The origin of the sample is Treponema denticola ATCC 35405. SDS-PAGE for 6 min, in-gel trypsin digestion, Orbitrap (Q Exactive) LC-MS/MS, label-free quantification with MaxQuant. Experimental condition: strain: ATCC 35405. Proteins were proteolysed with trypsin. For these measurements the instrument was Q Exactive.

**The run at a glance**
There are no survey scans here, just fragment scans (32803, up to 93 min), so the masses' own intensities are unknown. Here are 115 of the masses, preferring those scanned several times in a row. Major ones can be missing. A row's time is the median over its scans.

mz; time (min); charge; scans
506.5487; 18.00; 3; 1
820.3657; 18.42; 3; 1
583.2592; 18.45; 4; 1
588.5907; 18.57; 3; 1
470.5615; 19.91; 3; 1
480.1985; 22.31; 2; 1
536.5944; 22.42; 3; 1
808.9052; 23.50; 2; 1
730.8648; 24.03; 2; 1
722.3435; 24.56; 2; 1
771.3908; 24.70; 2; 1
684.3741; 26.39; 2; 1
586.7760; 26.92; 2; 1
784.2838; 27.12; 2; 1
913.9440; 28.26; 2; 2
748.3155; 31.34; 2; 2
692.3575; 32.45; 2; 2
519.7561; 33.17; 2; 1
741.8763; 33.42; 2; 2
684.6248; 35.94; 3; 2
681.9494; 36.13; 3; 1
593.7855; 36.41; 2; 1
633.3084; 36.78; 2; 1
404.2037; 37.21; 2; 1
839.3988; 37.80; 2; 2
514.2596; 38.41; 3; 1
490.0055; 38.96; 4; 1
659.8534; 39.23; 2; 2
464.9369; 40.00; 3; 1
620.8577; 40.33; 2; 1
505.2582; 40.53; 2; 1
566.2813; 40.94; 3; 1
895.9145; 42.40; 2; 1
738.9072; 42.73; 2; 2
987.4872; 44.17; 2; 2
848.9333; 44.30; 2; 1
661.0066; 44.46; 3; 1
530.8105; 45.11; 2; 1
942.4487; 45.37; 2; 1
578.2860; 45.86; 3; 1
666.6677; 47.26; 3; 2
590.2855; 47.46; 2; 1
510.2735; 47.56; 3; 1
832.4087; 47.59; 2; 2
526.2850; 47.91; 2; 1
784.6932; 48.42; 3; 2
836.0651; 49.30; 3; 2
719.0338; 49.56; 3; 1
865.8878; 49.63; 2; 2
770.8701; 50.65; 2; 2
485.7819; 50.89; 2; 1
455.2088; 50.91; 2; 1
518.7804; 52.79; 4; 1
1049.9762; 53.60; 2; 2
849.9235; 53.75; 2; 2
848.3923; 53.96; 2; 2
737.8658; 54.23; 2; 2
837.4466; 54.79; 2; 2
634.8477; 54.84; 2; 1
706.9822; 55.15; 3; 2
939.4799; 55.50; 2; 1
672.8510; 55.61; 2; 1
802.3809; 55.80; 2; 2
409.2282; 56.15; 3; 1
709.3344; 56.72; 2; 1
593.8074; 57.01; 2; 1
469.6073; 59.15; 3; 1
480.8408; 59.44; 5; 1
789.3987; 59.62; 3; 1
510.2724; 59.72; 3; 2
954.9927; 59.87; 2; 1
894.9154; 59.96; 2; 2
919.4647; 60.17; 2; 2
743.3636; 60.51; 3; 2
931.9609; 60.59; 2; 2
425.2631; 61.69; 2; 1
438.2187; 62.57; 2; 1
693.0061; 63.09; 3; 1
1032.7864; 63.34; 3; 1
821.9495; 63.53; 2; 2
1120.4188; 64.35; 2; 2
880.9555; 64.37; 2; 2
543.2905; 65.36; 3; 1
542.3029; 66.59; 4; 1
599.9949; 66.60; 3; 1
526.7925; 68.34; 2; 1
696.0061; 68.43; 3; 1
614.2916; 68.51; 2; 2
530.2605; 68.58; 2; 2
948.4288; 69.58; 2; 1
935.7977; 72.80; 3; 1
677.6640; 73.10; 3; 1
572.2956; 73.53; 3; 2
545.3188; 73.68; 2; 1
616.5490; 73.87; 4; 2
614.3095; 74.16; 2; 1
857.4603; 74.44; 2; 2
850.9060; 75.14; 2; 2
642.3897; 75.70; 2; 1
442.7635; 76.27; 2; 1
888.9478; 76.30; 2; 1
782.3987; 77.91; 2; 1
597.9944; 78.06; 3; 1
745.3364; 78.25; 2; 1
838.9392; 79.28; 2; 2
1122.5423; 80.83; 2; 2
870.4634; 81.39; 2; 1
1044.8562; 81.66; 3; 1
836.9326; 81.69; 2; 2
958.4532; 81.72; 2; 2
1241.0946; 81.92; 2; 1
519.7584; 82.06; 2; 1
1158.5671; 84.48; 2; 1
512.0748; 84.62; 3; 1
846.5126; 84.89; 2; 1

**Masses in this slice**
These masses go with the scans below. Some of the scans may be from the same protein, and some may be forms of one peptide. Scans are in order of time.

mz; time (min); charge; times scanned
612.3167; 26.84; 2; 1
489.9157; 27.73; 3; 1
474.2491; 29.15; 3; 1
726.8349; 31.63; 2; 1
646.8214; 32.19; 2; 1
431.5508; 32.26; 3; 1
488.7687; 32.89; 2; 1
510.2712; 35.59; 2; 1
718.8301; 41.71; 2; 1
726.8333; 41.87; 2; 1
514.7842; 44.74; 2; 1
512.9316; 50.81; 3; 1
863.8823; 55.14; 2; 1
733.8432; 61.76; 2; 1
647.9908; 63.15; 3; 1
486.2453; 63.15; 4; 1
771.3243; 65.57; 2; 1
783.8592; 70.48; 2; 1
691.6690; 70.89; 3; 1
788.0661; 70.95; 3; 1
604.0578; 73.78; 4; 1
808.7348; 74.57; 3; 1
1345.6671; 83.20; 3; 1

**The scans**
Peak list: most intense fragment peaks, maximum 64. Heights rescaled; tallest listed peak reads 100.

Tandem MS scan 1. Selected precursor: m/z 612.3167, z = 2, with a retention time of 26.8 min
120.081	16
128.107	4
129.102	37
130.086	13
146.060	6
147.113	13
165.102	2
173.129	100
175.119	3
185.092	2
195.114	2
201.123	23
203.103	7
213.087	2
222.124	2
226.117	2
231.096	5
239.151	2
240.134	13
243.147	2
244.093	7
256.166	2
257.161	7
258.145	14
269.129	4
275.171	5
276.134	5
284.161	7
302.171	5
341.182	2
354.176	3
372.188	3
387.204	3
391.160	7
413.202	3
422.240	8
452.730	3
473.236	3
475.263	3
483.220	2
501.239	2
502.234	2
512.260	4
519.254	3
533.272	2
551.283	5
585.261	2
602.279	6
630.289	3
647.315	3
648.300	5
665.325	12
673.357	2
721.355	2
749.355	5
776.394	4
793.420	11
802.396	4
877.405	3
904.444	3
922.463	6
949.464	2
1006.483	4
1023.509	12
Hits: {"SLTEKNEFQK": "very strong, 99%"}
Matched peaks:
120.081	16	imm(F)
128.107	4	?
129.102	37	y1-H2O
130.086	13	y1-NH3
146.060	6	?
147.113	13	y1
165.102	2	?
173.129	100	a2
175.119	3	?
185.092	2	?
195.114	2	?
201.123	23	b2
203.103	7	TE-CO internal
213.087	2	TE-H2O internal
222.124	2	?
226.117	2	?
231.096	5	TE internal
239.151	2	?
240.134	13	?
243.147	2	KN internal
244.093	7	NE internal
256.166	2	?
257.161	7	y2-H2O
258.145	14	y2-NH3
269.129	4	?
275.171	5	y2
276.134	5	FQ internal
284.161	7	b3-H2O
302.171	5	b3
341.182	2	?
354.176	3	EKN-H2O internal
372.188	3	EKN internal
387.204	3	?
391.160	7	NEF internal
413.202	3	b4-H2O
422.240	8	y3
452.730	3	y7-H2O 2+
473.236	3	TEKN internal
475.263	3	?
483.220	2	?
501.239	2	?
502.234	2	?
512.260	4	y8 2+
519.254	3	KNEF internal
533.272	2	y4-H2O
551.283	5	y4
585.261	2	?
602.279	6	?
630.289	3	?
647.315	3	y5-H2O
648.300	5	y5-NH3
665.325	12	y5
673.357	2	b6
721.355	2	?
749.355	5	?
776.394	4	y6-NH3
793.420	11	y6
802.396	4	b7
877.405	3	?
904.444	3	y7-H2O
922.463	6	y7
949.464	2	b8
1006.483	4	y8-NH3
1023.509	12	y8

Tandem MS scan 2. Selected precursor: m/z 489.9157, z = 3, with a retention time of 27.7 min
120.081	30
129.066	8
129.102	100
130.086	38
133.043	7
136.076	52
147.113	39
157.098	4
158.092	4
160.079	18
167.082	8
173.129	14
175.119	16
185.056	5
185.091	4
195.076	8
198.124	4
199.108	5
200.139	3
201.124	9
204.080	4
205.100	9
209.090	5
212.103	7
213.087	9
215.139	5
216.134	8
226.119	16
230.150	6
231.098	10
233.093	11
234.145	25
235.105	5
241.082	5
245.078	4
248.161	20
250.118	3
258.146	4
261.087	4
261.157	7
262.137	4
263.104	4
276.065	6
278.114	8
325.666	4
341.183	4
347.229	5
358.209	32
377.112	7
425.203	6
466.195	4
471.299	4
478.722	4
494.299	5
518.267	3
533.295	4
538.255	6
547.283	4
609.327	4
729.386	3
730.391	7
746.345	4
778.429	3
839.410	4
Hits: {"EENKKTEDFLSK": "very strong, 99%"}
Matched peaks:
120.081	30	imm(F)
129.066	8	?
129.102	100	y1-H2O
130.086	38	y1-NH3
133.043	7	?
136.076	52	?
147.113	39	y1
157.098	4	?
158.092	4	?
160.079	18	?
167.082	8	?
173.129	14	?
175.119	16	?
185.056	5	?
185.091	4	?
195.076	8	?
198.124	4	?
199.108	5	?
200.139	3	?
201.124	9	?
204.080	4	?
205.100	9	?
209.090	5	?
212.103	7	?
213.087	9	?
215.139	5	?
216.134	8	y2-H2O
226.119	16	?
230.150	6	?
231.098	10	a2
233.093	11	?
234.145	25	y2
235.105	5	?
241.082	5	b2-H2O
245.078	4	?
248.161	20	?
250.118	3	?
258.146	4	?
261.087	4	?
261.157	7	?
262.137	4	?
263.104	4	?
276.065	6	?
278.114	8	?
325.666	4	?
341.183	4	?
347.229	5	y3
358.209	32	?
377.112	7	?
425.203	6	?
466.195	4	?
471.299	4	?
478.722	4	b8-H2O 2+
494.299	5	y4
518.267	3	?
533.295	4	?
538.255	6	?
547.283	4	?
609.327	4	y5
729.386	3	?
730.391	7	?
746.345	4	?
778.429	3	?
839.410	4	y7

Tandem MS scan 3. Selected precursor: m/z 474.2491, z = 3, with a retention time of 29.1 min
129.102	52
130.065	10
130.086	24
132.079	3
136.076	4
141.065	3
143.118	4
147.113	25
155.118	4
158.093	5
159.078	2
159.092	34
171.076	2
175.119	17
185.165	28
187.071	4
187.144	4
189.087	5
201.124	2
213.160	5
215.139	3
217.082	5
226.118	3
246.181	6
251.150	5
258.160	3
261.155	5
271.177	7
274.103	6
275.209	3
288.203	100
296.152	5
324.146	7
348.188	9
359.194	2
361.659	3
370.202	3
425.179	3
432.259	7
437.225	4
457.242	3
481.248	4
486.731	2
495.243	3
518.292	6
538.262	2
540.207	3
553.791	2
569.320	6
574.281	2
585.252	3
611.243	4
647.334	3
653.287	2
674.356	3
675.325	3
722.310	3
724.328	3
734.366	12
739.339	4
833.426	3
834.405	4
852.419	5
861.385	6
Hits: {"KADTGEHIHWVK": "very strong, 99%"}
Matched peaks:
129.102	52	y1-H2O
130.065	10	?
130.086	24	y1-NH3
132.079	3	?
136.076	4	?
141.065	3	?
143.118	4	?
147.113	25	y1
155.118	4	?
158.093	5	?
159.078	2	?
159.092	34	imm(W)
171.076	2	?
175.119	17	?
185.165	28	?
187.071	4	?
187.144	4	?
189.087	5	?
201.124	2	?
213.160	5	?
215.139	3	?
217.082	5	?
226.118	3	?
246.181	6	y2
251.150	5	?
258.160	3	?
261.155	5	?
271.177	7	?
274.103	6	DTG internal
275.209	3	?
288.203	100	?
296.152	5	?
324.146	7	?
348.188	9	?
359.194	2	?
361.659	3	b7-NH3 2+
370.202	3	?
425.179	3	TGEH internal
432.259	7	y3
437.225	4	?
457.242	3	?
481.248	4	?
486.731	2	b9-NH3 2+
495.243	3	b9 2+
518.292	6	?
538.262	2	?
540.207	3	?
553.791	2	y9 2+
569.320	6	y4
574.281	2	?
585.252	3	b6-NH3
611.243	4	?
647.334	3	?
653.287	2	?
674.356	3	?
675.325	3	?
722.310	3	b7-NH3
724.328	3	?
734.366	12	?
739.339	4	b7
833.426	3	?
834.405	4	b8-H2O
852.419	5	b8
861.385	6	?

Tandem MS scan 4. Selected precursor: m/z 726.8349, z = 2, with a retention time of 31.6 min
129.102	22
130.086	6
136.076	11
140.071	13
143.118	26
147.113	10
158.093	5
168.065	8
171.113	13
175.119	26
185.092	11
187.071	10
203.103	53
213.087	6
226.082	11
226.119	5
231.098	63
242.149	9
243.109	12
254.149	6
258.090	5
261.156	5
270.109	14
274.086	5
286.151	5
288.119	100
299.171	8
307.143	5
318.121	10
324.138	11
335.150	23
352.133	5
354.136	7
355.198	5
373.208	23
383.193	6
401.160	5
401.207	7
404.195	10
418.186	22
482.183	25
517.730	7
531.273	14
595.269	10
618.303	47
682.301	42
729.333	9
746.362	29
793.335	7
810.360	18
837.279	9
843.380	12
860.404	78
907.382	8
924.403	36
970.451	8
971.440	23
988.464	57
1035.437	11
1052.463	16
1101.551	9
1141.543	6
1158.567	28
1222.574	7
Hits: {"TEGLQNQSIM(+15.99)C(+57.02)R": "very strong, 99%"}
Matched peaks:
129.102	22	?
130.086	6	?
136.076	11	?
140.071	13	?
143.118	26	GL-CO internal
147.113	10	?
158.093	5	y1-NH3
168.065	8	?
171.113	13	GL internal
175.119	26	y1
185.092	11	?
187.071	10	EG internal
203.103	53	a2
213.087	6	b2-H2O
226.082	11	?
226.119	5	?
231.098	63	b2
242.149	9	LQ internal
243.109	12	QN internal
254.149	6	?
258.090	5	?
261.156	5	?
270.109	14	b3-H2O
274.086	5	?
286.151	5	?
288.119	100	b3
299.171	8	GLQ internal
307.143	5	?
318.121	10	y2-NH3
324.138	11	?
335.150	23	y2
352.133	5	?
354.136	7	?
355.198	5	?
373.208	23	a4
383.193	6	b4-H2O
401.160	5	?
401.207	7	b4
404.195	10	?
418.186	22	y3-CH4SO
482.183	25	y3
517.730	7	y8-H2O 2+
531.273	14	y4-CH4SO
595.269	10	y4
618.303	47	y5-CH4SO
682.301	42	y5
729.333	9	?
746.362	29	y6-CH4SO
793.335	7	y6-NH3
810.360	18	y6
837.279	9	?
843.380	12	?
860.404	78	y7-CH4SO
907.382	8	y7-NH3
924.403	36	y7
970.451	8	?
971.440	23	?
988.464	57	y8-CH4SO
1035.437	11	y8-NH3
1052.463	16	y8
1101.551	9	y9-CH4SO
1141.543	6	?
1158.567	28	y10-CH4SO
1222.574	7	y10

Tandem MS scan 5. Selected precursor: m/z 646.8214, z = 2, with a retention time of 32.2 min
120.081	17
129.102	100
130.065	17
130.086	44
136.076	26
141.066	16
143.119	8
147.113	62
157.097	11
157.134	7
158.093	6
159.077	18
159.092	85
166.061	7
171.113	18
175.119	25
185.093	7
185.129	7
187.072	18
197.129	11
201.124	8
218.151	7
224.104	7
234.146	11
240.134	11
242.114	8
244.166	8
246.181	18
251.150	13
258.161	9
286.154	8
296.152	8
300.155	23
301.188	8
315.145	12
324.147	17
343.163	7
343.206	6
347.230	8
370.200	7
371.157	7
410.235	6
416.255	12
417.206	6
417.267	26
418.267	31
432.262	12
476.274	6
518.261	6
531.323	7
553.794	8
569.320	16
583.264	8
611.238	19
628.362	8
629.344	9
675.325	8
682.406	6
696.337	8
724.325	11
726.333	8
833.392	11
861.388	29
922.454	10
Against scan 3, the neutral mass is about 128.10 Da lighter. The peaks in common include that scan's y1, y2, y3, y4 and y9 2+. Shifted by that mass: that scan's b7 to 611.238 (b6 here), b8 to 724.325 (b7 here).
Hits: {"ADTGEHIHWVK": "very strong, 99%"}
Matched peaks:
120.081	17	?
129.102	100	y1-H2O
130.065	17	?
130.086	44	y1-NH3
136.076	26	?
141.066	16	?
143.119	8	?
147.113	62	y1
157.097	11	?
157.134	7	?
158.093	6	?
159.077	18	a2
159.092	85	imm(W)
166.061	7	?
171.113	18	?
175.119	25	?
185.093	7	?
185.129	7	?
187.072	18	b2
197.129	11	?
201.124	8	?
218.151	7	?
224.104	7	?
234.146	11	?
240.134	11	?
242.114	8	?
244.166	8	?
246.181	18	y2
251.150	13	?
258.161	9	?
286.154	8	?
296.152	8	?
300.155	23	?
301.188	8	?
315.145	12	?
324.147	17	?
343.163	7	?
343.206	6	?
347.230	8	?
370.200	7	?
371.157	7	?
410.235	6	y6 2+
416.255	12	?
417.206	6	?
417.267	26	?
418.267	31	?
432.262	12	y3
476.274	6	?
518.261	6	?
531.323	7	?
553.794	8	y9 2+
569.320	16	y4
583.264	8	?
611.238	19	b6
628.362	8	?
629.344	9	?
675.325	8	?
682.406	6	y5
696.337	8	a7
724.325	11	b7
726.333	8	?
833.392	11	a8
861.388	29	b8
922.454	10	?

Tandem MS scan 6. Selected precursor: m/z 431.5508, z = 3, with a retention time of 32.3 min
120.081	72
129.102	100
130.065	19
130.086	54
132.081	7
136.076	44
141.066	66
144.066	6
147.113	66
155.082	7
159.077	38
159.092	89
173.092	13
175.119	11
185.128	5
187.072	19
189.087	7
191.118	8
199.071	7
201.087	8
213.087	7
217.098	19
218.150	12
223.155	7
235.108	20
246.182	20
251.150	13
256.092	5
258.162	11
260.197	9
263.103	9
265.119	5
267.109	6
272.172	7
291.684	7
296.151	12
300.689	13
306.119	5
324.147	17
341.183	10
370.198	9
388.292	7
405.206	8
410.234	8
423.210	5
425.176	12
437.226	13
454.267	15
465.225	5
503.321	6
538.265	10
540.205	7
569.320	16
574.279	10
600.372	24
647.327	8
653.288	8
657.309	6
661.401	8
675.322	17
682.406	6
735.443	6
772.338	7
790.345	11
The same neutral mass as scan 5, in a different charge state and at about the same time. Recurring here: scan 5's b2, y1, y2, y4, y5 and y6 2+.
Hits: {"ADTGEHIHWVK": "very strong, 99%"}
Matched peaks:
120.081	72	?
129.102	100	y1-H2O
130.065	19	?
130.086	54	y1-NH3
132.081	7	?
136.076	44	?
141.066	66	?
144.066	6	?
147.113	66	y1
155.082	7	?
159.077	38	a2
159.092	89	imm(W)
173.092	13	?
175.119	11	?
185.128	5	?
187.072	19	b2
189.087	7	?
191.118	8	?
199.071	7	?
201.087	8	?
213.087	7	?
217.098	19	?
218.150	12	?
223.155	7	?
235.108	20	?
246.182	20	y2
251.150	13	?
256.092	5	?
258.162	11	?
260.197	9	?
263.103	9	?
265.119	5	?
267.109	6	?
272.172	7	?
291.684	7	?
296.151	12	?
300.689	13	?
306.119	5	?
324.147	17	?
341.183	10	?
370.198	9	?
388.292	7	?
405.206	8	?
410.234	8	y6 2+
423.210	5	?
425.176	12	TGEH internal
437.226	13	?
454.267	15	?
465.225	5	?
503.321	6	?
538.265	10	?
540.205	7	?
569.320	16	y4
574.279	10	?
600.372	24	?
647.327	8	?
653.288	8	?
657.309	6	?
661.401	8	?
675.322	17	?
682.406	6	y5
735.443	6	?
772.338	7	?
790.345	11	?

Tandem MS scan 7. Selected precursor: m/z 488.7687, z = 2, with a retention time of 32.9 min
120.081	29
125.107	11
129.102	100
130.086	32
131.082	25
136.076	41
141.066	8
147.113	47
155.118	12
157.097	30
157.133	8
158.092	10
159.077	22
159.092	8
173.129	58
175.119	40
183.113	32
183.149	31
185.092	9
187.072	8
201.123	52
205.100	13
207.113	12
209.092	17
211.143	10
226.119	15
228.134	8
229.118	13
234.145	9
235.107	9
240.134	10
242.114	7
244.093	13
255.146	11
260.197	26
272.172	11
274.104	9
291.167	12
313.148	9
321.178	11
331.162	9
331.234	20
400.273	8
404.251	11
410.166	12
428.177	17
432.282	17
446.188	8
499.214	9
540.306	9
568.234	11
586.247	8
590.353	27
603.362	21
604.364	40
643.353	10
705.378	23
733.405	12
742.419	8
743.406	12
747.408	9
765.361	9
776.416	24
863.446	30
Hits: {"LSADGTTALK": "very strong, 99%"}
Matched peaks:
120.081	29	?
125.107	11	?
129.102	100	y1-H2O
130.086	32	y1-NH3
131.082	25	?
136.076	41	?
141.066	8	?
147.113	47	y1
155.118	12	?
157.097	30	?
157.133	8	?
158.092	10	?
159.077	22	?
159.092	8	?
173.129	58	a2
175.119	40	?
183.113	32	b2-H2O
183.149	31	?
185.092	9	?
187.072	8	?
201.123	52	b2
205.100	13	?
207.113	12	?
209.092	17	?
211.143	10	?
226.119	15	?
228.134	8	?
229.118	13	?
234.145	9	?
235.107	9	?
240.134	10	?
242.114	7	?
244.093	13	ADG internal
255.146	11	?
260.197	26	y2
272.172	11	?
274.104	9	SAD internal
291.167	12	?
313.148	9	?
321.178	11	?
331.162	9	GTTA internal
331.234	20	y3
400.273	8	?
404.251	11	?
410.166	12	?
428.177	17	?
432.282	17	y4
446.188	8	?
499.214	9	?
540.306	9	?
568.234	11	?
586.247	8	?
590.353	27	y6
603.362	21	?
604.364	40	?
643.353	10	?
705.378	23	y7
733.405	12	?
742.419	8	?
743.406	12	?
747.408	9	?
765.361	9	?
776.416	24	y8
863.446	30	y9

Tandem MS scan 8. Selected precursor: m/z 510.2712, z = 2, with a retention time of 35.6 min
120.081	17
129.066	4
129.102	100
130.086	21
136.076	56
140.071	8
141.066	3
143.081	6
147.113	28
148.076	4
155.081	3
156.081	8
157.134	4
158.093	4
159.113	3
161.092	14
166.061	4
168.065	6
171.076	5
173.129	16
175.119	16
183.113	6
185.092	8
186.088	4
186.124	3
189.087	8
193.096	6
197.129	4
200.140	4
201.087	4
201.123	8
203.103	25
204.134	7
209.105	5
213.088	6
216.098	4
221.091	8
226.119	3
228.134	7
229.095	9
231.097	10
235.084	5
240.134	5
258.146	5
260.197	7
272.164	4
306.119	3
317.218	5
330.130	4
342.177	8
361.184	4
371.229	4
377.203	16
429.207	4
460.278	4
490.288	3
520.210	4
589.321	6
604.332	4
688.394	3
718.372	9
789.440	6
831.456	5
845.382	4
Hits: {"TSLNNISE(+14.02)K": "strong, 85%"}
Matched peaks:
120.081	17	?
129.066	4	?
129.102	100	y1-H2O
130.086	21	y1-NH3
136.076	56	?
140.071	8	?
141.066	3	?
143.081	6	?
147.113	28	y1
148.076	4	?
155.081	3	?
156.081	8	?
157.134	4	?
158.093	4	?
159.113	3	?
161.092	14	a2
166.061	4	?
168.065	6	?
171.076	5	b2-H2O
173.129	16	?
175.119	16	?
183.113	6	?
185.092	8	?
186.088	4	?
186.124	3	?
189.087	8	b2
193.096	6	?
197.129	4	?
200.140	4	?
201.087	4	?
201.123	8	?
203.103	25	?
204.134	7	?
209.105	5	?
213.088	6	?
216.098	4	?
221.091	8	?
226.119	3	?
228.134	7	?
229.095	9	?
231.097	10	?
235.084	5	?
240.134	5	?
258.146	5	?
260.197	7	?
272.164	4	y2-H2O
306.119	3	?
317.218	5	?
330.130	4	?
342.177	8	?
361.184	4	?
371.229	4	?
377.203	16	y3
429.207	4	?
460.278	4	?
490.288	3	y4
520.210	4	?
589.321	6	?
604.332	4	y5
688.394	3	?
718.372	9	y6
789.440	6	?
831.456	5	y7
845.382	4	?

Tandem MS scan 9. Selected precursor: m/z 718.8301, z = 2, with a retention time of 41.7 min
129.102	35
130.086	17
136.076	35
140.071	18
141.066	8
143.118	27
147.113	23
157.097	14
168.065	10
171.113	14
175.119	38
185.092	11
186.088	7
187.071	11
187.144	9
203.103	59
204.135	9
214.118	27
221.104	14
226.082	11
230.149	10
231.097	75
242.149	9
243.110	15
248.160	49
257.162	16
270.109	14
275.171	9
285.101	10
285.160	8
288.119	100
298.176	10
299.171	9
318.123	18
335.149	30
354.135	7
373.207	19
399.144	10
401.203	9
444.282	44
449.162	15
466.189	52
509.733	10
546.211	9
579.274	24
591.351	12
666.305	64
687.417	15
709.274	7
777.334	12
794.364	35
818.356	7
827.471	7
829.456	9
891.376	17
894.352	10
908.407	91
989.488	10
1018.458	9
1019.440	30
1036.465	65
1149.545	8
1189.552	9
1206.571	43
Relative to scan 4, the neutral mass is about 16.01 Da lighter. Recurring here: scan 4's b2, b3, b4, y1 and y2. Moved by the same mass: scan 4's y5 to 666.305, y6 to 794.364, y7 to 908.407, y8 to 1036.465, y10 to 1206.571.
Hits: {"TEGLQNQSIMC(+57.02)R": "strong, 90%"}
Matched peaks:
129.102	35	?
130.086	17	?
136.076	35	?
140.071	18	?
141.066	8	?
143.118	27	GL-CO internal
147.113	23	?
157.097	14	?
168.065	10	?
171.113	14	GL internal
175.119	38	y1
185.092	11	?
186.088	7	?
187.071	11	EG internal
187.144	9	?
203.103	59	a2
204.135	9	?
214.118	27	?
221.104	14	?
226.082	11	?
230.149	10	?
231.097	75	b2
242.149	9	LQ internal
243.110	15	QN internal
248.160	49	?
257.162	16	?
270.109	14	b3-H2O
275.171	9	?
285.101	10	?
285.160	8	?
288.119	100	b3
298.176	10	?
299.171	9	GLQ internal
318.123	18	y2-NH3
335.149	30	y2
354.135	7	?
373.207	19	a4
399.144	10	?
401.203	9	b4
444.282	44	?
449.162	15	y3-NH3
466.189	52	y3
509.733	10	y8-H2O 2+
546.211	9	?
579.274	24	y4
591.351	12	?
666.305	64	y5
687.417	15	?
709.274	7	?
777.334	12	y6-NH3
794.364	35	y6
818.356	7	?
827.471	7	?
829.456	9	?
891.376	17	y7-NH3
894.352	10	?
908.407	91	y7
989.488	10	?
1018.458	9	y8-H2O
1019.440	30	y8-NH3
1036.465	65	y8
1149.545	8	y9
1189.552	9	y10-NH3
1206.571	43	y10

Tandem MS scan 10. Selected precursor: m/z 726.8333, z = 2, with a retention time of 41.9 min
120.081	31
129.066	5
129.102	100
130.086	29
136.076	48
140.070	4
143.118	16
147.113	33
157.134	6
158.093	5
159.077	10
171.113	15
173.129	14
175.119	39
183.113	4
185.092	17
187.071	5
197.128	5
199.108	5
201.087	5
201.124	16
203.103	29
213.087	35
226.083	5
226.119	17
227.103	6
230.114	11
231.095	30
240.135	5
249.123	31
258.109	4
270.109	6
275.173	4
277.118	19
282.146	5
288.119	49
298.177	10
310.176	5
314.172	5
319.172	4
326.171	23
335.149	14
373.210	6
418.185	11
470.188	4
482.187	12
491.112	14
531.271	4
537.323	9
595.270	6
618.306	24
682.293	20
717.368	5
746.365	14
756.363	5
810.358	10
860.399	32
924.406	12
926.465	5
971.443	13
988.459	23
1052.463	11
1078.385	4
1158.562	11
The same precursor as scan 4, but 10 min later. Recurring here: scan 4's y1, y2, y3, y4, y5, y6, y7 and y8.
Hits: {"TEGLQNQSIM(+15.99)C(+57.02)R": "very strong, 99%"}
Matched peaks:
120.081	31	?
129.066	5	?
129.102	100	?
130.086	29	?
136.076	48	?
140.070	4	?
143.118	16	?
147.113	33	?
157.134	6	?
158.093	5	y1-NH3
159.077	10	?
171.113	15	?
173.129	14	?
175.119	39	y1
183.113	4	?
185.092	17	?
187.071	5	?
197.128	5	?
199.108	5	?
201.087	5	?
201.124	16	?
203.103	29	a2
213.087	35	b2-H2O
226.083	5	?
226.119	17	?
227.103	6	?
230.114	11	?
231.095	30	b2
240.135	5	?
249.123	31	?
258.109	4	?
270.109	6	b3-H2O
275.173	4	?
277.118	19	?
282.146	5	?
288.119	49	b3
298.177	10	?
310.176	5	?
314.172	5	?
319.172	4	?
326.171	23	?
335.149	14	y2
373.210	6	?
418.185	11	y3-CH4SO
470.188	4	?
482.187	12	y3
491.112	14	?
531.271	4	y4-CH4SO
537.323	9	?
595.270	6	y4
618.306	24	y5-CH4SO
682.293	20	y5
717.368	5	?
746.365	14	y6-CH4SO
756.363	5	?
810.358	10	y6
860.399	32	y7-CH4SO
924.406	12	y7
926.465	5	?
971.443	13	?
988.459	23	y8-CH4SO
1052.463	11	y8
1078.385	4	?
1158.562	11	y10-CH4SO

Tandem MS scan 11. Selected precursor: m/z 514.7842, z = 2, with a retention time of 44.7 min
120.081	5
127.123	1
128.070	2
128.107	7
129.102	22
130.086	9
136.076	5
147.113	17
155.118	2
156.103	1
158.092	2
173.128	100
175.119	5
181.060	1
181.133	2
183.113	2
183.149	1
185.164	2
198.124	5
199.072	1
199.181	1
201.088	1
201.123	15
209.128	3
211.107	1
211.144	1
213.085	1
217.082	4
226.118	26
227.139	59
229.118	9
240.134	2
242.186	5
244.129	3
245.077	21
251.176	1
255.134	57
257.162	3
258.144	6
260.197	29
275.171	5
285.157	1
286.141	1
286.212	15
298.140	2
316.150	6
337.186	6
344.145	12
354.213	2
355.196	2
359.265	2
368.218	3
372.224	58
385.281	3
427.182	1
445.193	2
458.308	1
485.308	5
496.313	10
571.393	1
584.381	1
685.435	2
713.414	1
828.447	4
Hits: {"SIDEVIPQK": "very strong, 99%"}
Matched peaks:
120.081	5	?
127.123	1	?
128.070	2	?
128.107	7	?
129.102	22	y1-H2O
130.086	9	y1-NH3
136.076	5	?
147.113	17	y1
155.118	2	?
156.103	1	?
158.092	2	?
173.128	100	a2
175.119	5	?
181.060	1	?
181.133	2	?
183.113	2	b2-H2O
183.149	1	?
185.164	2	?
198.124	5	?
199.072	1	?
199.181	1	?
201.088	1	?
201.123	15	b2
209.128	3	?
211.107	1	?
211.144	1	?
213.085	1	?
217.082	4	?
226.118	26	?
227.139	59	?
229.118	9	?
240.134	2	?
242.186	5	?
244.129	3	?
245.077	21	?
251.176	1	?
255.134	57	?
257.162	3	y2-H2O
258.144	6	y2-NH3
260.197	29	?
275.171	5	y2
285.157	1	?
286.141	1	?
286.212	15	?
298.140	2	b3-H2O
316.150	6	b3
337.186	6	?
344.145	12	DEV internal
354.213	2	y3-H2O
355.196	2	y3-NH3
359.265	2	?
368.218	3	?
372.224	58	y3
385.281	3	?
427.182	1	b4-H2O
445.193	2	b4
458.308	1	?
485.308	5	y4
496.313	10	?
571.393	1	?
584.381	1	y5
685.435	2	?
713.414	1	y6
828.447	4	y7

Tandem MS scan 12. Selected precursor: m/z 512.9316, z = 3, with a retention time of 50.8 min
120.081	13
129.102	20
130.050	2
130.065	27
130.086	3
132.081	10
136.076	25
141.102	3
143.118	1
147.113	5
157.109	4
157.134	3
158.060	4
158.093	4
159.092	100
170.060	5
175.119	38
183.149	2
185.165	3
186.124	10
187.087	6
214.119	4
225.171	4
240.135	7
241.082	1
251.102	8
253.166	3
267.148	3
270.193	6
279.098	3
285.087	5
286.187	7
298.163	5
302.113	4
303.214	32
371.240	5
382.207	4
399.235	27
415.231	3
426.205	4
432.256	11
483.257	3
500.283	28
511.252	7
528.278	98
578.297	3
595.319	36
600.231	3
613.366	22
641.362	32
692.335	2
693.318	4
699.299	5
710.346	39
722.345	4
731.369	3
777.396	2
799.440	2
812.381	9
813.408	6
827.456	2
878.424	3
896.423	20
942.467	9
Hits: {"RLEEIWDYEKR": "very strong, 99%"}
Matched peaks:
120.081	13	?
129.102	20	?
130.050	2	?
130.065	27	?
130.086	3	?
132.081	10	?
136.076	25	imm(Y)
141.102	3	?
143.118	1	?
147.113	5	?
157.109	4	y1-H2O
157.134	3	?
158.060	4	?
158.093	4	y1-NH3
159.092	100	imm(W)
170.060	5	?
175.119	38	y1
183.149	2	?
185.165	3	?
186.124	10	?
187.087	6	?
214.119	4	?
225.171	4	?
240.135	7	?
241.082	1	?
251.102	8	DY-CO internal
253.166	3	b2-NH3
267.148	3	?
270.193	6	b2
279.098	3	DY internal
285.087	5	?
286.187	7	y2-NH3
298.163	5	y4 2+
302.113	4	WD internal
303.214	32	y2
371.240	5	a3
382.207	4	b3-NH3
399.235	27	b3
415.231	3	y3-NH3
426.205	4	?
432.256	11	y3
483.257	3	?
500.283	28	a4
511.252	7	b4-NH3
528.278	98	b4
578.297	3	y4-NH3
595.319	36	y4
600.231	3	?
613.366	22	a5
641.362	32	b5
692.335	2	y5-H2O
693.318	4	y5-NH3
699.299	5	?
710.346	39	y5
722.345	4	?
731.369	3	?
777.396	2	?
799.440	2	?
812.381	9	?
813.408	6	?
827.456	2	?
878.424	3	?
896.423	20	y6
942.467	9	b7

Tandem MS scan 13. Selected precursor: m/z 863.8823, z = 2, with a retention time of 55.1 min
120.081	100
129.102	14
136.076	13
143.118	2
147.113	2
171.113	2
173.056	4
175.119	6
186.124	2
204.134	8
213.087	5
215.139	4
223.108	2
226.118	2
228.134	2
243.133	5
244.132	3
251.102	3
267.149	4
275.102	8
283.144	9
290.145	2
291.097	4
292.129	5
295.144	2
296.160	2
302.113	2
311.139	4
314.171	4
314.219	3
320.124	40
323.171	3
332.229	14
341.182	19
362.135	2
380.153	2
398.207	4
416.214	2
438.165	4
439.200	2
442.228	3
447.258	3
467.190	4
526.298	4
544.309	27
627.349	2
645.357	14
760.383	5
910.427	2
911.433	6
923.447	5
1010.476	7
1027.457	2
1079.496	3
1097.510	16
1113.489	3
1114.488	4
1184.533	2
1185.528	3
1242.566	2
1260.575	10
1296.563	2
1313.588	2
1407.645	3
Hits: {"DGFFYSSYDTPDKGK": "very strong, 99%"}
Matched peaks:
120.081	100	imm(F)
129.102	14	y1-H2O
136.076	13	imm(Y)
143.118	2	?
147.113	2	y1
171.113	2	?
173.056	4	b2
175.119	6	?
186.124	2	y2-H2O
204.134	8	y2
213.087	5	PD internal
215.139	4	?
223.108	2	YS-CO internal
226.118	2	?
228.134	2	?
243.133	5	?
244.132	3	DK internal
251.102	3	YS internal
267.149	4	FF-CO internal
275.102	8	?
283.144	9	FY-CO internal
290.145	2	?
291.097	4	?
292.129	5	a3
295.144	2	FF internal
296.160	2	?
302.113	2	b3-H2O
311.139	4	FY internal
314.171	4	?
314.219	3	y3-H2O
320.124	40	b3
323.171	3	?
332.229	14	y3
341.182	19	PDK internal
362.135	2	?
380.153	2	?
398.207	4	?
416.214	2	?
438.165	4	?
439.200	2	a4
442.228	3	TPDK internal
447.258	3	y4
467.190	4	b4
526.298	4	y5-H2O
544.309	27	y5
627.349	2	y6-H2O
645.357	14	y6
760.383	5	y7
910.427	2	?
911.433	6	?
923.447	5	y8
1010.476	7	y9
1027.457	2	?
1079.496	3	y10-H2O
1097.510	16	y10
1113.489	3	?
1114.488	4	?
1184.533	2	?
1185.528	3	?
1242.566	2	y11-H2O
1260.575	10	y11
1296.563	2	?
1313.588	2	?
1407.645	3	y12

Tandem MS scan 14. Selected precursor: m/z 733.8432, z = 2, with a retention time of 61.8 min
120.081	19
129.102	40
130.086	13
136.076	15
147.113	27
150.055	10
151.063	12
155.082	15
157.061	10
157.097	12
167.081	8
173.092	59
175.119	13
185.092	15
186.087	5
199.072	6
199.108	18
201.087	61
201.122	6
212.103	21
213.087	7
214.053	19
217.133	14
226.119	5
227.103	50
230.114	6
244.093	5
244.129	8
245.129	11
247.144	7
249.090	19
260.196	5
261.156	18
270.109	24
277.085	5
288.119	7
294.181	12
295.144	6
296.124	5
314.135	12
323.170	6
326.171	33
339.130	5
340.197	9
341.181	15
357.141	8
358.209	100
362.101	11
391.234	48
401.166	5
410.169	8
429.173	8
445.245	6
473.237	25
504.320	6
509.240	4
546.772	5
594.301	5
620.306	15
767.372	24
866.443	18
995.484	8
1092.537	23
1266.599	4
Hits: {"AESSPEVFFDPNK": "very strong, 99%"}
Matched peaks:
120.081	19	imm(F)
129.102	40	y1-H2O
130.086	13	y1-NH3
136.076	15	?
147.113	27	y1
150.055	10	?
151.063	12	?
155.082	15	?
157.061	10	?
157.097	12	SP-CO internal
167.081	8	SP-H2O internal
173.092	59	a2
175.119	13	?
185.092	15	SP internal
186.087	5	?
199.072	6	?
199.108	18	PE-CO internal
201.087	61	b2
201.122	6	?
212.103	21	PN internal
213.087	7	DP internal
214.053	19	?
217.133	14	?
226.119	5	?
227.103	50	PE internal
230.114	6	?
244.093	5	?
244.129	8	y2-NH3
245.129	11	?
247.144	7	VF internal
249.090	19	?
260.196	5	?
261.156	18	y2
270.109	24	b3-H2O
277.085	5	?
288.119	7	b3
294.181	12	?
295.144	6	FF internal
296.124	5	SPE-H2O internal
314.135	12	SPE internal
323.170	6	?
326.171	33	PEV internal
339.130	5	?
340.197	9	y3-H2O
341.181	15	y3-NH3
357.141	8	b4-H2O
358.209	100	y3
362.101	11	?
391.234	48	?
401.166	5	ESSP internal
410.169	8	FFD internal
429.173	8	?
445.245	6	?
473.237	25	y4
504.320	6	?
509.240	4	VFFD internal
546.772	5	y9 2+
594.301	5	?
620.306	15	y5
767.372	24	y6
866.443	18	y7
995.484	8	y8
1092.537	23	y9
1266.599	4	y11

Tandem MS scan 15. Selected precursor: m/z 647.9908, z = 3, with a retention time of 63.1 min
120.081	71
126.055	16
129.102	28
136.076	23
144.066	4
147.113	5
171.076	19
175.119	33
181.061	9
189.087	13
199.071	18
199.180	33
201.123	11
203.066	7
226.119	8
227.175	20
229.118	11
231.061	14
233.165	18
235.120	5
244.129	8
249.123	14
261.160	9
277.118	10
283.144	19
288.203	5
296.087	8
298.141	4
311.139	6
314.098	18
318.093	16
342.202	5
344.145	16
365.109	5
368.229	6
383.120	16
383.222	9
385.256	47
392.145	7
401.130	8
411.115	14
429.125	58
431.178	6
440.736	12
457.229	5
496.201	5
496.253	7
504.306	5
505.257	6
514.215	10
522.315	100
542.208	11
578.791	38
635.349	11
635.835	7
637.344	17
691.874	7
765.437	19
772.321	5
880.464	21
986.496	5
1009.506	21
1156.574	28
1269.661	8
Hits: {"ESDDLLIFEDKDHPLR": "very strong, 99%"}
Matched peaks:
120.081	71	imm(F)
126.055	16	?
129.102	28	?
136.076	23	?
144.066	4	?
147.113	5	?
171.076	19	?
175.119	33	y1
181.061	9	?
189.087	13	a2
199.071	18	b2-H2O
199.180	33	LL-CO internal
201.123	11	DL-CO internal
203.066	7	SD internal
226.119	8	?
227.175	20	LL internal
229.118	11	DL internal
231.061	14	DD internal
233.165	18	IF-CO internal
235.120	5	HP internal
244.129	8	DK internal
249.123	14	FE-CO internal
261.160	9	IF internal
277.118	10	FE internal
283.144	19	?
288.203	5	y2
296.087	8	?
298.141	4	?
311.139	6	?
314.098	18	b3-H2O
318.093	16	SDD internal
342.202	5	DLL internal
344.145	16	DDL internal
365.109	5	?
368.229	6	y3-NH3
383.120	16	?
383.222	9	y6 2+
385.256	47	y3
392.145	7	FED internal
401.130	8	?
411.115	14	?
429.125	58	b4-H2O
431.178	6	SDDL internal
440.736	12	y7 2+
457.229	5	DDLL internal
496.201	5	?
496.253	7	y8-H2O 2+
504.306	5	y4-H2O
505.257	6	y8 2+
514.215	10	?
522.315	100	y4
542.208	11	b5-H2O
578.791	38	y9 2+
635.349	11	?
635.835	7	?
637.344	17	y5
691.874	7	y11 2+
765.437	19	y6
772.321	5	?
880.464	21	y7
986.496	5	?
1009.506	21	y8
1156.574	28	y9
1269.661	8	y10

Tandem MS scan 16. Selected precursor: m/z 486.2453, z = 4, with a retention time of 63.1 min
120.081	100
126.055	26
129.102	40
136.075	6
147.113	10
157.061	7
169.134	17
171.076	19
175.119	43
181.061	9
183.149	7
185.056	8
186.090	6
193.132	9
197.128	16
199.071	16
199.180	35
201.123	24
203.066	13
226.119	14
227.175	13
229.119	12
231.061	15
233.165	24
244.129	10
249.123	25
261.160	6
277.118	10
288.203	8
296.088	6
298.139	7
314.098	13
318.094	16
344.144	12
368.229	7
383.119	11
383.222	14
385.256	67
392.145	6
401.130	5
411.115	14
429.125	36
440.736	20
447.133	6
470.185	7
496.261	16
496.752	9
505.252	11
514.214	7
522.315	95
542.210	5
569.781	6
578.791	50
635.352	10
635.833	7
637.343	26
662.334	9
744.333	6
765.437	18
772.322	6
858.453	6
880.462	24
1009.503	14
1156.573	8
The same neutral mass as scan 15, in a different charge state and at about the same time. The peaks in common include scan 15's y6, y6 2+, y7, y7 2+, y8, y8 2+, y9 and y9 2+.
Hits: {"ESDDLLIFEDKDHPLR": "very strong, 99%"}
Matched peaks:
120.081	100	imm(F)
126.055	26	?
129.102	40	?
136.075	6	?
147.113	10	?
157.061	7	?
169.134	17	?
171.076	19	?
175.119	43	y1
181.061	9	?
183.149	7	?
185.056	8	SD-H2O internal
186.090	6	?
193.132	9	y3 2+
197.128	16	?
199.071	16	b2-H2O
199.180	35	LL-CO internal
201.123	24	DL-CO internal
203.066	13	SD internal
226.119	14	?
227.175	13	LL internal
229.119	12	DL internal
231.061	15	DD internal
233.165	24	IF-CO internal
244.129	10	DK internal
249.123	25	FE-CO internal
261.160	6	IF internal
277.118	10	FE internal
288.203	8	y2
296.088	6	?
298.139	7	?
314.098	13	b3-H2O
318.094	16	SDD internal
344.144	12	DDL internal
368.229	7	y3-NH3
383.119	11	?
383.222	14	y6 2+
385.256	67	y3
392.145	6	FED internal
401.130	5	?
411.115	14	?
429.125	36	b4-H2O
440.736	20	y7 2+
447.133	6	b4
470.185	7	?
496.261	16	?
496.752	9	?
505.252	11	y8 2+
514.214	7	?
522.315	95	y4
542.210	5	b5-H2O
569.781	6	y9-H2O 2+
578.791	50	y9 2+
635.352	10	?
635.833	7	?
637.343	26	y5
662.334	9	?
744.333	6	?
765.437	18	y6
772.322	6	?
858.453	6	?
880.462	24	y7
1009.503	14	y8
1156.573	8	y9

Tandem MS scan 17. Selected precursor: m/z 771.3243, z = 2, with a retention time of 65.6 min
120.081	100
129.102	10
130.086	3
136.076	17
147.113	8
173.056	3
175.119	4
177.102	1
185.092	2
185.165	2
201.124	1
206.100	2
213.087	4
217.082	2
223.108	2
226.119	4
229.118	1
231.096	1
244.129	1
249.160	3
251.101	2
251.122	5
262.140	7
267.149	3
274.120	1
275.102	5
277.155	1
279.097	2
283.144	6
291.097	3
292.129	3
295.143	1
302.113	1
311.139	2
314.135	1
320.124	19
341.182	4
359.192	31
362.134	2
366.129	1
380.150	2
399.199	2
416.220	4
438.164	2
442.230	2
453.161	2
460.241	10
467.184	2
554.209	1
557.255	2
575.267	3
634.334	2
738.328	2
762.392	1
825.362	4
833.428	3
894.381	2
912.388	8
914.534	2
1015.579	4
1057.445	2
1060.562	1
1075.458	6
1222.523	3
Compared with scan 13, this peptide measures about 185.12 Da lighter. The peaks in common include that scan's b2, b3 and y1. Moved by the same mass: that scan's y4 to 262.140 (y2 here), y5 to 359.192 (y3 here), y6 to 460.241 (y4 here), y7 to 575.267 (y5 here), y8 to 738.328 (y6 here).
Hits: {"DGFFYSSYDTPDK": "very strong, 99%"}
Matched peaks:
120.081	100	imm(F)
129.102	10	y1-H2O
130.086	3	y1-NH3
136.076	17	imm(Y)
147.113	8	y1
173.056	3	b2
175.119	4	?
177.102	1	?
185.092	2	PD-CO internal
185.165	2	?
201.124	1	?
206.100	2	?
213.087	4	PD internal
217.082	2	DT internal
223.108	2	YS-CO internal
226.119	4	?
229.118	1	?
231.096	1	?
244.129	1	y2-H2O
249.160	3	?
251.101	2	YS internal
251.122	5	?
262.140	7	y2
267.149	3	FF-CO internal
274.120	1	?
275.102	5	?
277.155	1	?
279.097	2	YD internal
283.144	6	FY-CO internal
291.097	3	?
292.129	3	a3
295.143	1	FF internal
302.113	1	b3-H2O
311.139	2	FY internal
314.135	1	DTP internal
320.124	19	b3
341.182	4	y3-H2O
359.192	31	y3
362.134	2	?
366.129	1	SYD internal
380.150	2	?
399.199	2	?
416.220	4	?
438.164	2	?
442.230	2	y4-H2O
453.161	2	SSYD internal
460.241	10	y4
467.184	2	?
554.209	1	?
557.255	2	y5-H2O
575.267	3	y5
634.334	2	?
738.328	2	y6
762.392	1	?
825.362	4	y7
833.428	3	?
894.381	2	y8-H2O
912.388	8	y8
914.534	2	?
1015.579	4	?
1057.445	2	y9-H2O
1060.562	1	?
1075.458	6	y9
1222.523	3	y10

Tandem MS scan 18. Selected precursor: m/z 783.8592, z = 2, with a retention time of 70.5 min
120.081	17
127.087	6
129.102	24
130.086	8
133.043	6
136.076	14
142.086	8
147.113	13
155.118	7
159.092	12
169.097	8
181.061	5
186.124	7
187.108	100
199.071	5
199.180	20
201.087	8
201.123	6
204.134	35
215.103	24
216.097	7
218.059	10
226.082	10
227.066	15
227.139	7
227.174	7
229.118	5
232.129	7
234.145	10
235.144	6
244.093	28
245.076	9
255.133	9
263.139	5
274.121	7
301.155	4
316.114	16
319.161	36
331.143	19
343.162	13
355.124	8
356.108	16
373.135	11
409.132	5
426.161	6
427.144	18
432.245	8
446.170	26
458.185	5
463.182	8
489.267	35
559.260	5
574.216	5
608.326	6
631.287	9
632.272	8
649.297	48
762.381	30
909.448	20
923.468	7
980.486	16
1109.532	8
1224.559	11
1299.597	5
Hits: {"DVQDEAFIC(+57.02)GLDGK": "very strong, 99%"}
Matched peaks:
120.081	17	imm(F)
127.087	6	?
129.102	24	y1-H2O
130.086	8	y1-NH3
133.043	6	imm(C(cam))
136.076	14	?
142.086	8	?
147.113	13	y1
155.118	7	?
159.092	12	?
169.097	8	?
181.061	5	?
186.124	7	y2-H2O
187.108	100	a2
199.071	5	?
199.180	20	?
201.087	8	EA internal
201.123	6	LD-CO internal
204.134	35	y2
215.103	24	b2
216.097	7	QD-CO internal
218.059	10	C(+57.02)G internal
226.082	10	?
227.066	15	DE-H2O internal
227.139	7	?
227.174	7	?
229.118	5	LD internal
232.129	7	?
234.145	10	?
235.144	6	?
244.093	28	QD internal
245.076	9	DE internal
255.133	9	?
263.139	5	?
274.121	7	IC(+57.02) internal
301.155	4	?
316.114	16	DEA internal
319.161	36	y3
331.143	19	IC(+57.02)G internal
343.162	13	b3
355.124	8	QDE-H2O internal
356.108	16	?
373.135	11	QDE internal
409.132	5	?
426.161	6	?
427.144	18	?
432.245	8	y4
446.170	26	C(+57.02)GLD internal
458.185	5	b4
463.182	8	DEAF internal
489.267	35	y5
559.260	5	?
574.216	5	?
608.326	6	?
631.287	9	y6-H2O
632.272	8	y6-NH3
649.297	48	y6
762.381	30	y7
909.448	20	y8
923.468	7	?
980.486	16	y9
1109.532	8	y10
1224.559	11	y11
1299.597	5	?

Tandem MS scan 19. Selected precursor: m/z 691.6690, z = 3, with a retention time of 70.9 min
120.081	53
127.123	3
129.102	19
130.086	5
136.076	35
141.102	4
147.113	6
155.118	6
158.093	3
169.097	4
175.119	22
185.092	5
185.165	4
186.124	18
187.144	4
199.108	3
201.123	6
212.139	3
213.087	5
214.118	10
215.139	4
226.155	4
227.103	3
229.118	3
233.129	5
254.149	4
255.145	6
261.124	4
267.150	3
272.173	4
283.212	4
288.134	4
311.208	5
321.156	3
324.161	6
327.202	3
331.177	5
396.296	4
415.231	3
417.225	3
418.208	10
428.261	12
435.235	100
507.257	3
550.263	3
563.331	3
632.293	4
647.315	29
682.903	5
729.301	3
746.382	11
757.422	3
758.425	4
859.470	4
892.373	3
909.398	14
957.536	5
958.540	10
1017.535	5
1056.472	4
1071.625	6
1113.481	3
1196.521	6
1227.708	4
Hits: {"KSDVSDNYFGTIVPDPYR": "very strong, 99%"}
Matched peaks:
120.081	53	imm(F)
127.123	3	?
129.102	19	?
130.086	5	?
136.076	35	imm(Y)
141.102	4	?
147.113	6	?
155.118	6	?
158.093	3	y1-NH3
169.097	4	?
175.119	22	y1
185.092	5	PD-CO internal
185.165	4	?
186.124	18	?
187.144	4	TI-CO internal
199.108	3	b2-NH3
201.123	6	?
212.139	3	?
213.087	5	PD internal
214.118	10	?
215.139	4	TI internal
226.155	4	?
227.103	3	?
229.118	3	?
233.129	5	PY-CO internal
254.149	4	?
255.145	6	?
261.124	4	PY internal
267.150	3	?
272.173	4	?
283.212	4	?
288.134	4	?
311.208	5	?
321.156	3	y2-NH3
324.161	6	y5 2+
327.202	3	?
331.177	5	?
396.296	4	?
415.231	3	?
417.225	3	y3-H2O
418.208	10	y3-NH3
428.261	12	?
435.235	100	y3
507.257	3	?
550.263	3	y4
563.331	3	?
632.293	4	b6
647.315	29	y5
682.903	5	?
729.301	3	b7-NH3
746.382	11	y6
757.422	3	?
758.425	4	?
859.470	4	y7
892.373	3	b8-NH3
909.398	14	b8
957.536	5	?
958.540	10	?
1017.535	5	y9
1056.472	4	b9
1071.625	6	?
1113.481	3	b10
1196.521	6	b11-H2O
1227.708	4	?

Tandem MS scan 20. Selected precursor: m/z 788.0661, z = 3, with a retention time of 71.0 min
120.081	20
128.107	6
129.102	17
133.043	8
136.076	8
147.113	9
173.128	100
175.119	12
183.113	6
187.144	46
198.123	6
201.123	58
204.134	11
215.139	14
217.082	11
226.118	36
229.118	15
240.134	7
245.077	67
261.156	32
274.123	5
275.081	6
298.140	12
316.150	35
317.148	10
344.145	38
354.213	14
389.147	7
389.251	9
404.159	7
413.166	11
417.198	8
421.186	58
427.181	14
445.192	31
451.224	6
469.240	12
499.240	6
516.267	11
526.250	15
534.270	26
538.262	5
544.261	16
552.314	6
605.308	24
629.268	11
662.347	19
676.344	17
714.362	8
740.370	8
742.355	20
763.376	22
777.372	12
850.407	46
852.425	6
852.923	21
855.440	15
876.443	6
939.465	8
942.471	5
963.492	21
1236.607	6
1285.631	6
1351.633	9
Hits: {"SIDEVIPQKDC(+57.02)LLSSAALC(+57.02)GGK at M+1": "very strong, 99%"}
Matched peaks:
120.081	20	?
128.107	6	?
129.102	17	y1-H2O
133.043	8	imm(C(cam))
136.076	8	?
147.113	9	y1
173.128	100	a2
175.119	12	?
183.113	6	b2-H2O
187.144	46	?
198.123	6	PQ-CO internal
201.123	58	b2
204.134	11	y2
215.139	14	?
217.082	11	DE-CO internal
226.118	36	PQ internal
229.118	15	ID internal
240.134	7	?
245.077	67	DE internal
261.156	32	y3
274.123	5	C(+57.02)L internal
275.081	6	C(+57.02)GG internal
298.140	12	b3-H2O
316.150	35	b3
317.148	10	?
344.145	38	DEV internal
354.213	14	PQK internal
389.147	7	DC(+57.02)L internal
389.251	9	?
404.159	7	y4-NH3
413.166	11	?
417.198	8	y9-NH3 2+
421.186	58	y4
427.181	14	b4-H2O
445.192	31	b4
451.224	6	?
469.240	12	PQKD internal
499.240	6	?
516.267	11	a5
526.250	15	b5-H2O
534.270	26	y5
538.262	5	?
544.261	16	b5
552.314	6	?
605.308	24	y6
629.268	11	PQKDC(+57.02) internal
662.347	19	?
676.344	17	y7
714.362	8	?
740.370	8	y14 2+
742.355	20	PQKDC(+57.02)L internal
763.376	22	y8
777.372	12	?
850.407	46	y9
852.425	6	?
852.923	21	y16 2+
855.440	15	?
876.443	6	?
939.465	8	?
942.471	5	?
963.492	21	y10
1236.607	6	y12
1285.631	6	?
1351.633	9	y13

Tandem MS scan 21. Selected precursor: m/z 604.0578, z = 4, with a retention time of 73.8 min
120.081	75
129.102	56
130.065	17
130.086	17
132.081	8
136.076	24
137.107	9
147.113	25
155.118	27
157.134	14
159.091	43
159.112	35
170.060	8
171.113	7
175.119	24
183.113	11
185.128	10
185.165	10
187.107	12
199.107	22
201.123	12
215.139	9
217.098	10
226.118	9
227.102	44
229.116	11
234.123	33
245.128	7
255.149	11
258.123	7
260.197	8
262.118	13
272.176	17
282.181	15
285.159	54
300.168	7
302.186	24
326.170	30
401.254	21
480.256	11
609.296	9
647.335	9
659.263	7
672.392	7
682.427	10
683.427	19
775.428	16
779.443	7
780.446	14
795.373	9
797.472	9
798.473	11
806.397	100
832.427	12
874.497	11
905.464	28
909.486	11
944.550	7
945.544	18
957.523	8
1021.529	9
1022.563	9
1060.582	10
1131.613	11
Hits: {"WLEDDNAPEVIAWVKEENKK": "strong, 90%"}
Matched peaks:
120.081	75	?
129.102	56	y1-H2O
130.065	17	?
130.086	17	y1-NH3
132.081	8	?
136.076	24	?
137.107	9	?
147.113	25	y1
155.118	27	?
157.134	14	?
159.091	43	imm(W)
159.112	35	?
170.060	8	?
171.113	7	?
175.119	24	?
183.113	11	?
185.128	10	?
185.165	10	?
187.107	12	?
199.107	22	?
201.123	12	?
215.139	9	?
217.098	10	?
226.118	9	?
227.102	44	?
229.116	11	?
234.123	33	?
245.128	7	?
255.149	11	?
258.123	7	?
260.197	8	?
262.118	13	?
272.176	17	a2
282.181	15	?
285.159	54	?
300.168	7	b2
302.186	24	?
326.170	30	?
401.254	21	?
480.256	11	?
609.296	9	?
647.335	9	y5
659.263	7	b5
672.392	7	y11 2+
682.427	10	?
683.427	19	?
775.428	16	y6
779.443	7	?
780.446	14	?
795.373	9	?
797.472	9	?
798.473	11	?
806.397	100	?
832.427	12	?
874.497	11	y7
905.464	28	?
909.486	11	?
944.550	7	?
945.544	18	?
957.523	8	?
1021.529	9	?
1022.563	9	?
1060.582	10	y8
1131.613	11	y9

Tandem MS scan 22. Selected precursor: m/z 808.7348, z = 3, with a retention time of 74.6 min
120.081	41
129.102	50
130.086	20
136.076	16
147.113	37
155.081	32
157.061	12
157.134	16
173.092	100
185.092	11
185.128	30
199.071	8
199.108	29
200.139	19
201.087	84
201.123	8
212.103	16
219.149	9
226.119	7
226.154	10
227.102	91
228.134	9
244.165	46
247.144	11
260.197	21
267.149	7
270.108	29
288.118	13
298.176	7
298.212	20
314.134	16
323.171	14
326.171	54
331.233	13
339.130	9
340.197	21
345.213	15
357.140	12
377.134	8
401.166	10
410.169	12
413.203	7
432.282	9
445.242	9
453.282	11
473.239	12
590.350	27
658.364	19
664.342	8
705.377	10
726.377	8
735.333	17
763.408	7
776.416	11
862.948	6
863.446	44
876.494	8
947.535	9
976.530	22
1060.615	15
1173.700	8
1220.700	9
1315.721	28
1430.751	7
Compared with scan 14, the neutral mass is about 957.51 Da heavier. The peaks in common include that scan's b2, b3 and y1. Shifted by that mass: that scan's y3 to 1315.721 (y13 here), y4 to 1430.751 (y14 here).
Hits: {"AESSPEVFFDPNKLSADGTTALK": "very strong, 99%"}
Matched peaks:
120.081	41	imm(F)
129.102	50	y1-H2O
130.086	20	y1-NH3
136.076	16	?
147.113	37	y1
155.081	32	?
157.061	12	?
157.134	16	AL-CO internal
173.092	100	a2
185.092	11	SP internal
185.128	30	AL internal
199.071	8	?
199.108	29	PE-CO internal
200.139	19	?
201.087	84	b2
201.123	8	LS internal
212.103	16	PN internal
219.149	9	VF-CO internal
226.119	7	?
226.154	10	?
227.102	91	PE internal
228.134	9	?
244.165	46	?
247.144	11	VF internal
260.197	21	y2
267.149	7	?
270.108	29	b3-H2O
288.118	13	b3
298.176	7	?
298.212	20	?
314.134	16	SPE internal
323.171	14	?
326.171	54	PEV internal
331.233	13	y3
339.130	9	?
340.197	21	PNK internal
345.213	15	?
357.140	12	b4-H2O
377.134	8	?
401.166	10	ESSP internal
410.169	12	FFD internal
413.203	7	SPEV internal
432.282	9	y4
445.242	9	?
453.282	11	PNKL internal
473.239	12	PEVF internal
590.350	27	y6
658.364	19	y13 2+
664.342	8	?
705.377	10	y7
726.377	8	?
735.333	17	PEVFFD internal
763.408	7	?
776.416	11	y8
862.948	6	y16 2+
863.446	44	y9
876.494	8	?
947.535	9	?
976.530	22	y10
1060.615	15	?
1173.700	8	?
1220.700	9	?
1315.721	28	y13
1430.751	7	y14

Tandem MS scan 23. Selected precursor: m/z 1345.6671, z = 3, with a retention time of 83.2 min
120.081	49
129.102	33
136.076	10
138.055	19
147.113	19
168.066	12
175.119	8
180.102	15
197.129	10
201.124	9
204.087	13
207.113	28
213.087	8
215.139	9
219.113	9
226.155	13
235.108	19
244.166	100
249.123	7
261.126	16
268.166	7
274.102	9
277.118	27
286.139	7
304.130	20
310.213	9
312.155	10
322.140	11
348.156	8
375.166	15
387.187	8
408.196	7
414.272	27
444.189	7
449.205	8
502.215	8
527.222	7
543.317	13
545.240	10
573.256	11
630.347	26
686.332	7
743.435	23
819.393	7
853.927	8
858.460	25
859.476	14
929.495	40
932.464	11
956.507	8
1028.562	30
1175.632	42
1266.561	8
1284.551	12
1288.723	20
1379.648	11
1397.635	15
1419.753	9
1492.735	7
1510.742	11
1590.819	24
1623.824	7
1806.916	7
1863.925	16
Hits: {"SFSASTTEDEKTLLLTAFEVGSEGNMLFVADLSEGLPK at M+1": "very strong, 99%"}
Matched peaks:
120.081	49	imm(F)
129.102	33	y1-H2O
136.076	10	?
138.055	19	?
147.113	19	y1
168.066	12	?
175.119	8	?
180.102	15	?
197.129	10	TL-H2O internal
201.124	9	LS internal
204.087	13	?
207.113	28	a2
213.087	8	?
215.139	9	TL internal
219.113	9	AF internal
226.155	13	y2-H2O
235.108	19	b2
244.166	100	y2
249.123	7	FE-CO internal
261.126	16	?
268.166	7	GLP internal
274.102	9	GSE internal
277.118	27	FE internal
286.139	7	EVG internal
304.130	20	b3-H2O
310.213	9	?
312.155	10	?
322.140	11	b3
348.156	8	AFE internal
375.166	15	b4-H2O
387.187	8	ADLS internal
408.196	7	?
414.272	27	y4
444.189	7	?
449.205	8	TAFE internal
502.215	8	EDEK internal
527.222	7	?
543.317	13	y5
545.240	10	?
573.256	11	?
630.347	26	y6
686.332	7	?
743.435	23	y7
819.393	7	?
853.927	8	b16-H2O 2+
858.460	25	y8
859.476	14	?
929.495	40	y9
932.464	11	y18 2+
956.507	8	?
1028.562	30	y10
1175.632	42	y11
1266.561	8	b12-H2O
1284.551	12	b12
1288.723	20	y12
1379.648	11	b13-H2O
1397.635	15	b13
1419.753	9	y13
1492.735	7	b14-H2O
1510.742	11	b14
1590.819	24	y15
1623.824	7	b15
1806.916	7	y17
1863.925	16	y18

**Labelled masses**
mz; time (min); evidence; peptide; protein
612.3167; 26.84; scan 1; SLTEKNEFQK; prolyl oligopeptidase (Q73NF8)
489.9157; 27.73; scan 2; EENKKTEDFLSK; prolyl oligopeptidase (Q73NF8)
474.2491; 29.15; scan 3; KADTGEHIHWVK; prolyl oligopeptidase (Q73NF8)
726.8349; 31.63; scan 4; TEGLQNQSIM(+15.99)C(+57.02)R; prolyl oligopeptidase (Q73NF8)
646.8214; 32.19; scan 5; ADTGEHIHWVK; prolyl oligopeptidase (Q73NF8)
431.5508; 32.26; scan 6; ADTGEHIHWVK; prolyl oligopeptidase (Q73NF8)
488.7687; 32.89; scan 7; LSADGTTALK; prolyl oligopeptidase (Q73NF8)
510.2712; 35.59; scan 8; TSLNNISE(+14.02)K; prolyl oligopeptidase (Q73NF8)
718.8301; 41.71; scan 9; TEGLQNQSIMC(+57.02)R; prolyl oligopeptidase (Q73NF8)
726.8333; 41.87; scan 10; TEGLQNQSIM(+15.99)C(+57.02)R; prolyl oligopeptidase (Q73NF8)
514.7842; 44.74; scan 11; SIDEVIPQK; prolyl oligopeptidase (Q73NF8)
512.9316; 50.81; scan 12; RLEEIWDYEKR; prolyl oligopeptidase (Q73NF8)
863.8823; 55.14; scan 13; DGFFYSSYDTPDKGK; prolyl oligopeptidase (Q73NF8)
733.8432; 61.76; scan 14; AESSPEVFFDPNK; prolyl oligopeptidase (Q73NF8)
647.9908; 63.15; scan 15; ESDDLLIFEDKDHPLR; prolyl oligopeptidase (Q73NF8)
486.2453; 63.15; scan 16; ESDDLLIFEDKDHPLR; prolyl oligopeptidase (Q73NF8)
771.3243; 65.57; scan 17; DGFFYSSYDTPDK; prolyl oligopeptidase (Q73NF8)
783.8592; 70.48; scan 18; DVQDEAFIC(+57.02)GLDGK; prolyl oligopeptidase (Q73NF8)
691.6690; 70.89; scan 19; KSDVSDNYFGTIVPDPYR; prolyl oligopeptidase (Q73NF8)
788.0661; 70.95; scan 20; SIDEVIPQKDC(+57.02)LLSSAALC(+57.02)GGK at M+1; prolyl oligopeptidase (Q73NF8)
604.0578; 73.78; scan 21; WLEDDNAPEVIAWVKEENKK; prolyl oligopeptidase (Q73NF8)
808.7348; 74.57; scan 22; AESSPEVFFDPNKLSADGTTALK; prolyl oligopeptidase (Q73NF8)
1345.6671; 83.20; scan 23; SFSASTTEDEKTLLLTAFEVGSEGNMLFVADLSEGLPK at M+1; prolyl oligopeptidase (Q73NF8)

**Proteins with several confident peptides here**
- Scans 1, 2, 3, 4, 5, 6, 7, 8, 9, 10, 11, 12, 13, 14, 15, 16, 17, 18, 19, 20, 21, 22 and 23: 19 peptides of prolyl oligopeptidase (TDE_1195, Q73NF8). These scans cover residues 5-49, 59-69, 84-95, 102-124, 157-168, 177-201, 211-264, 306-336 and 344-357 of its 685 residues.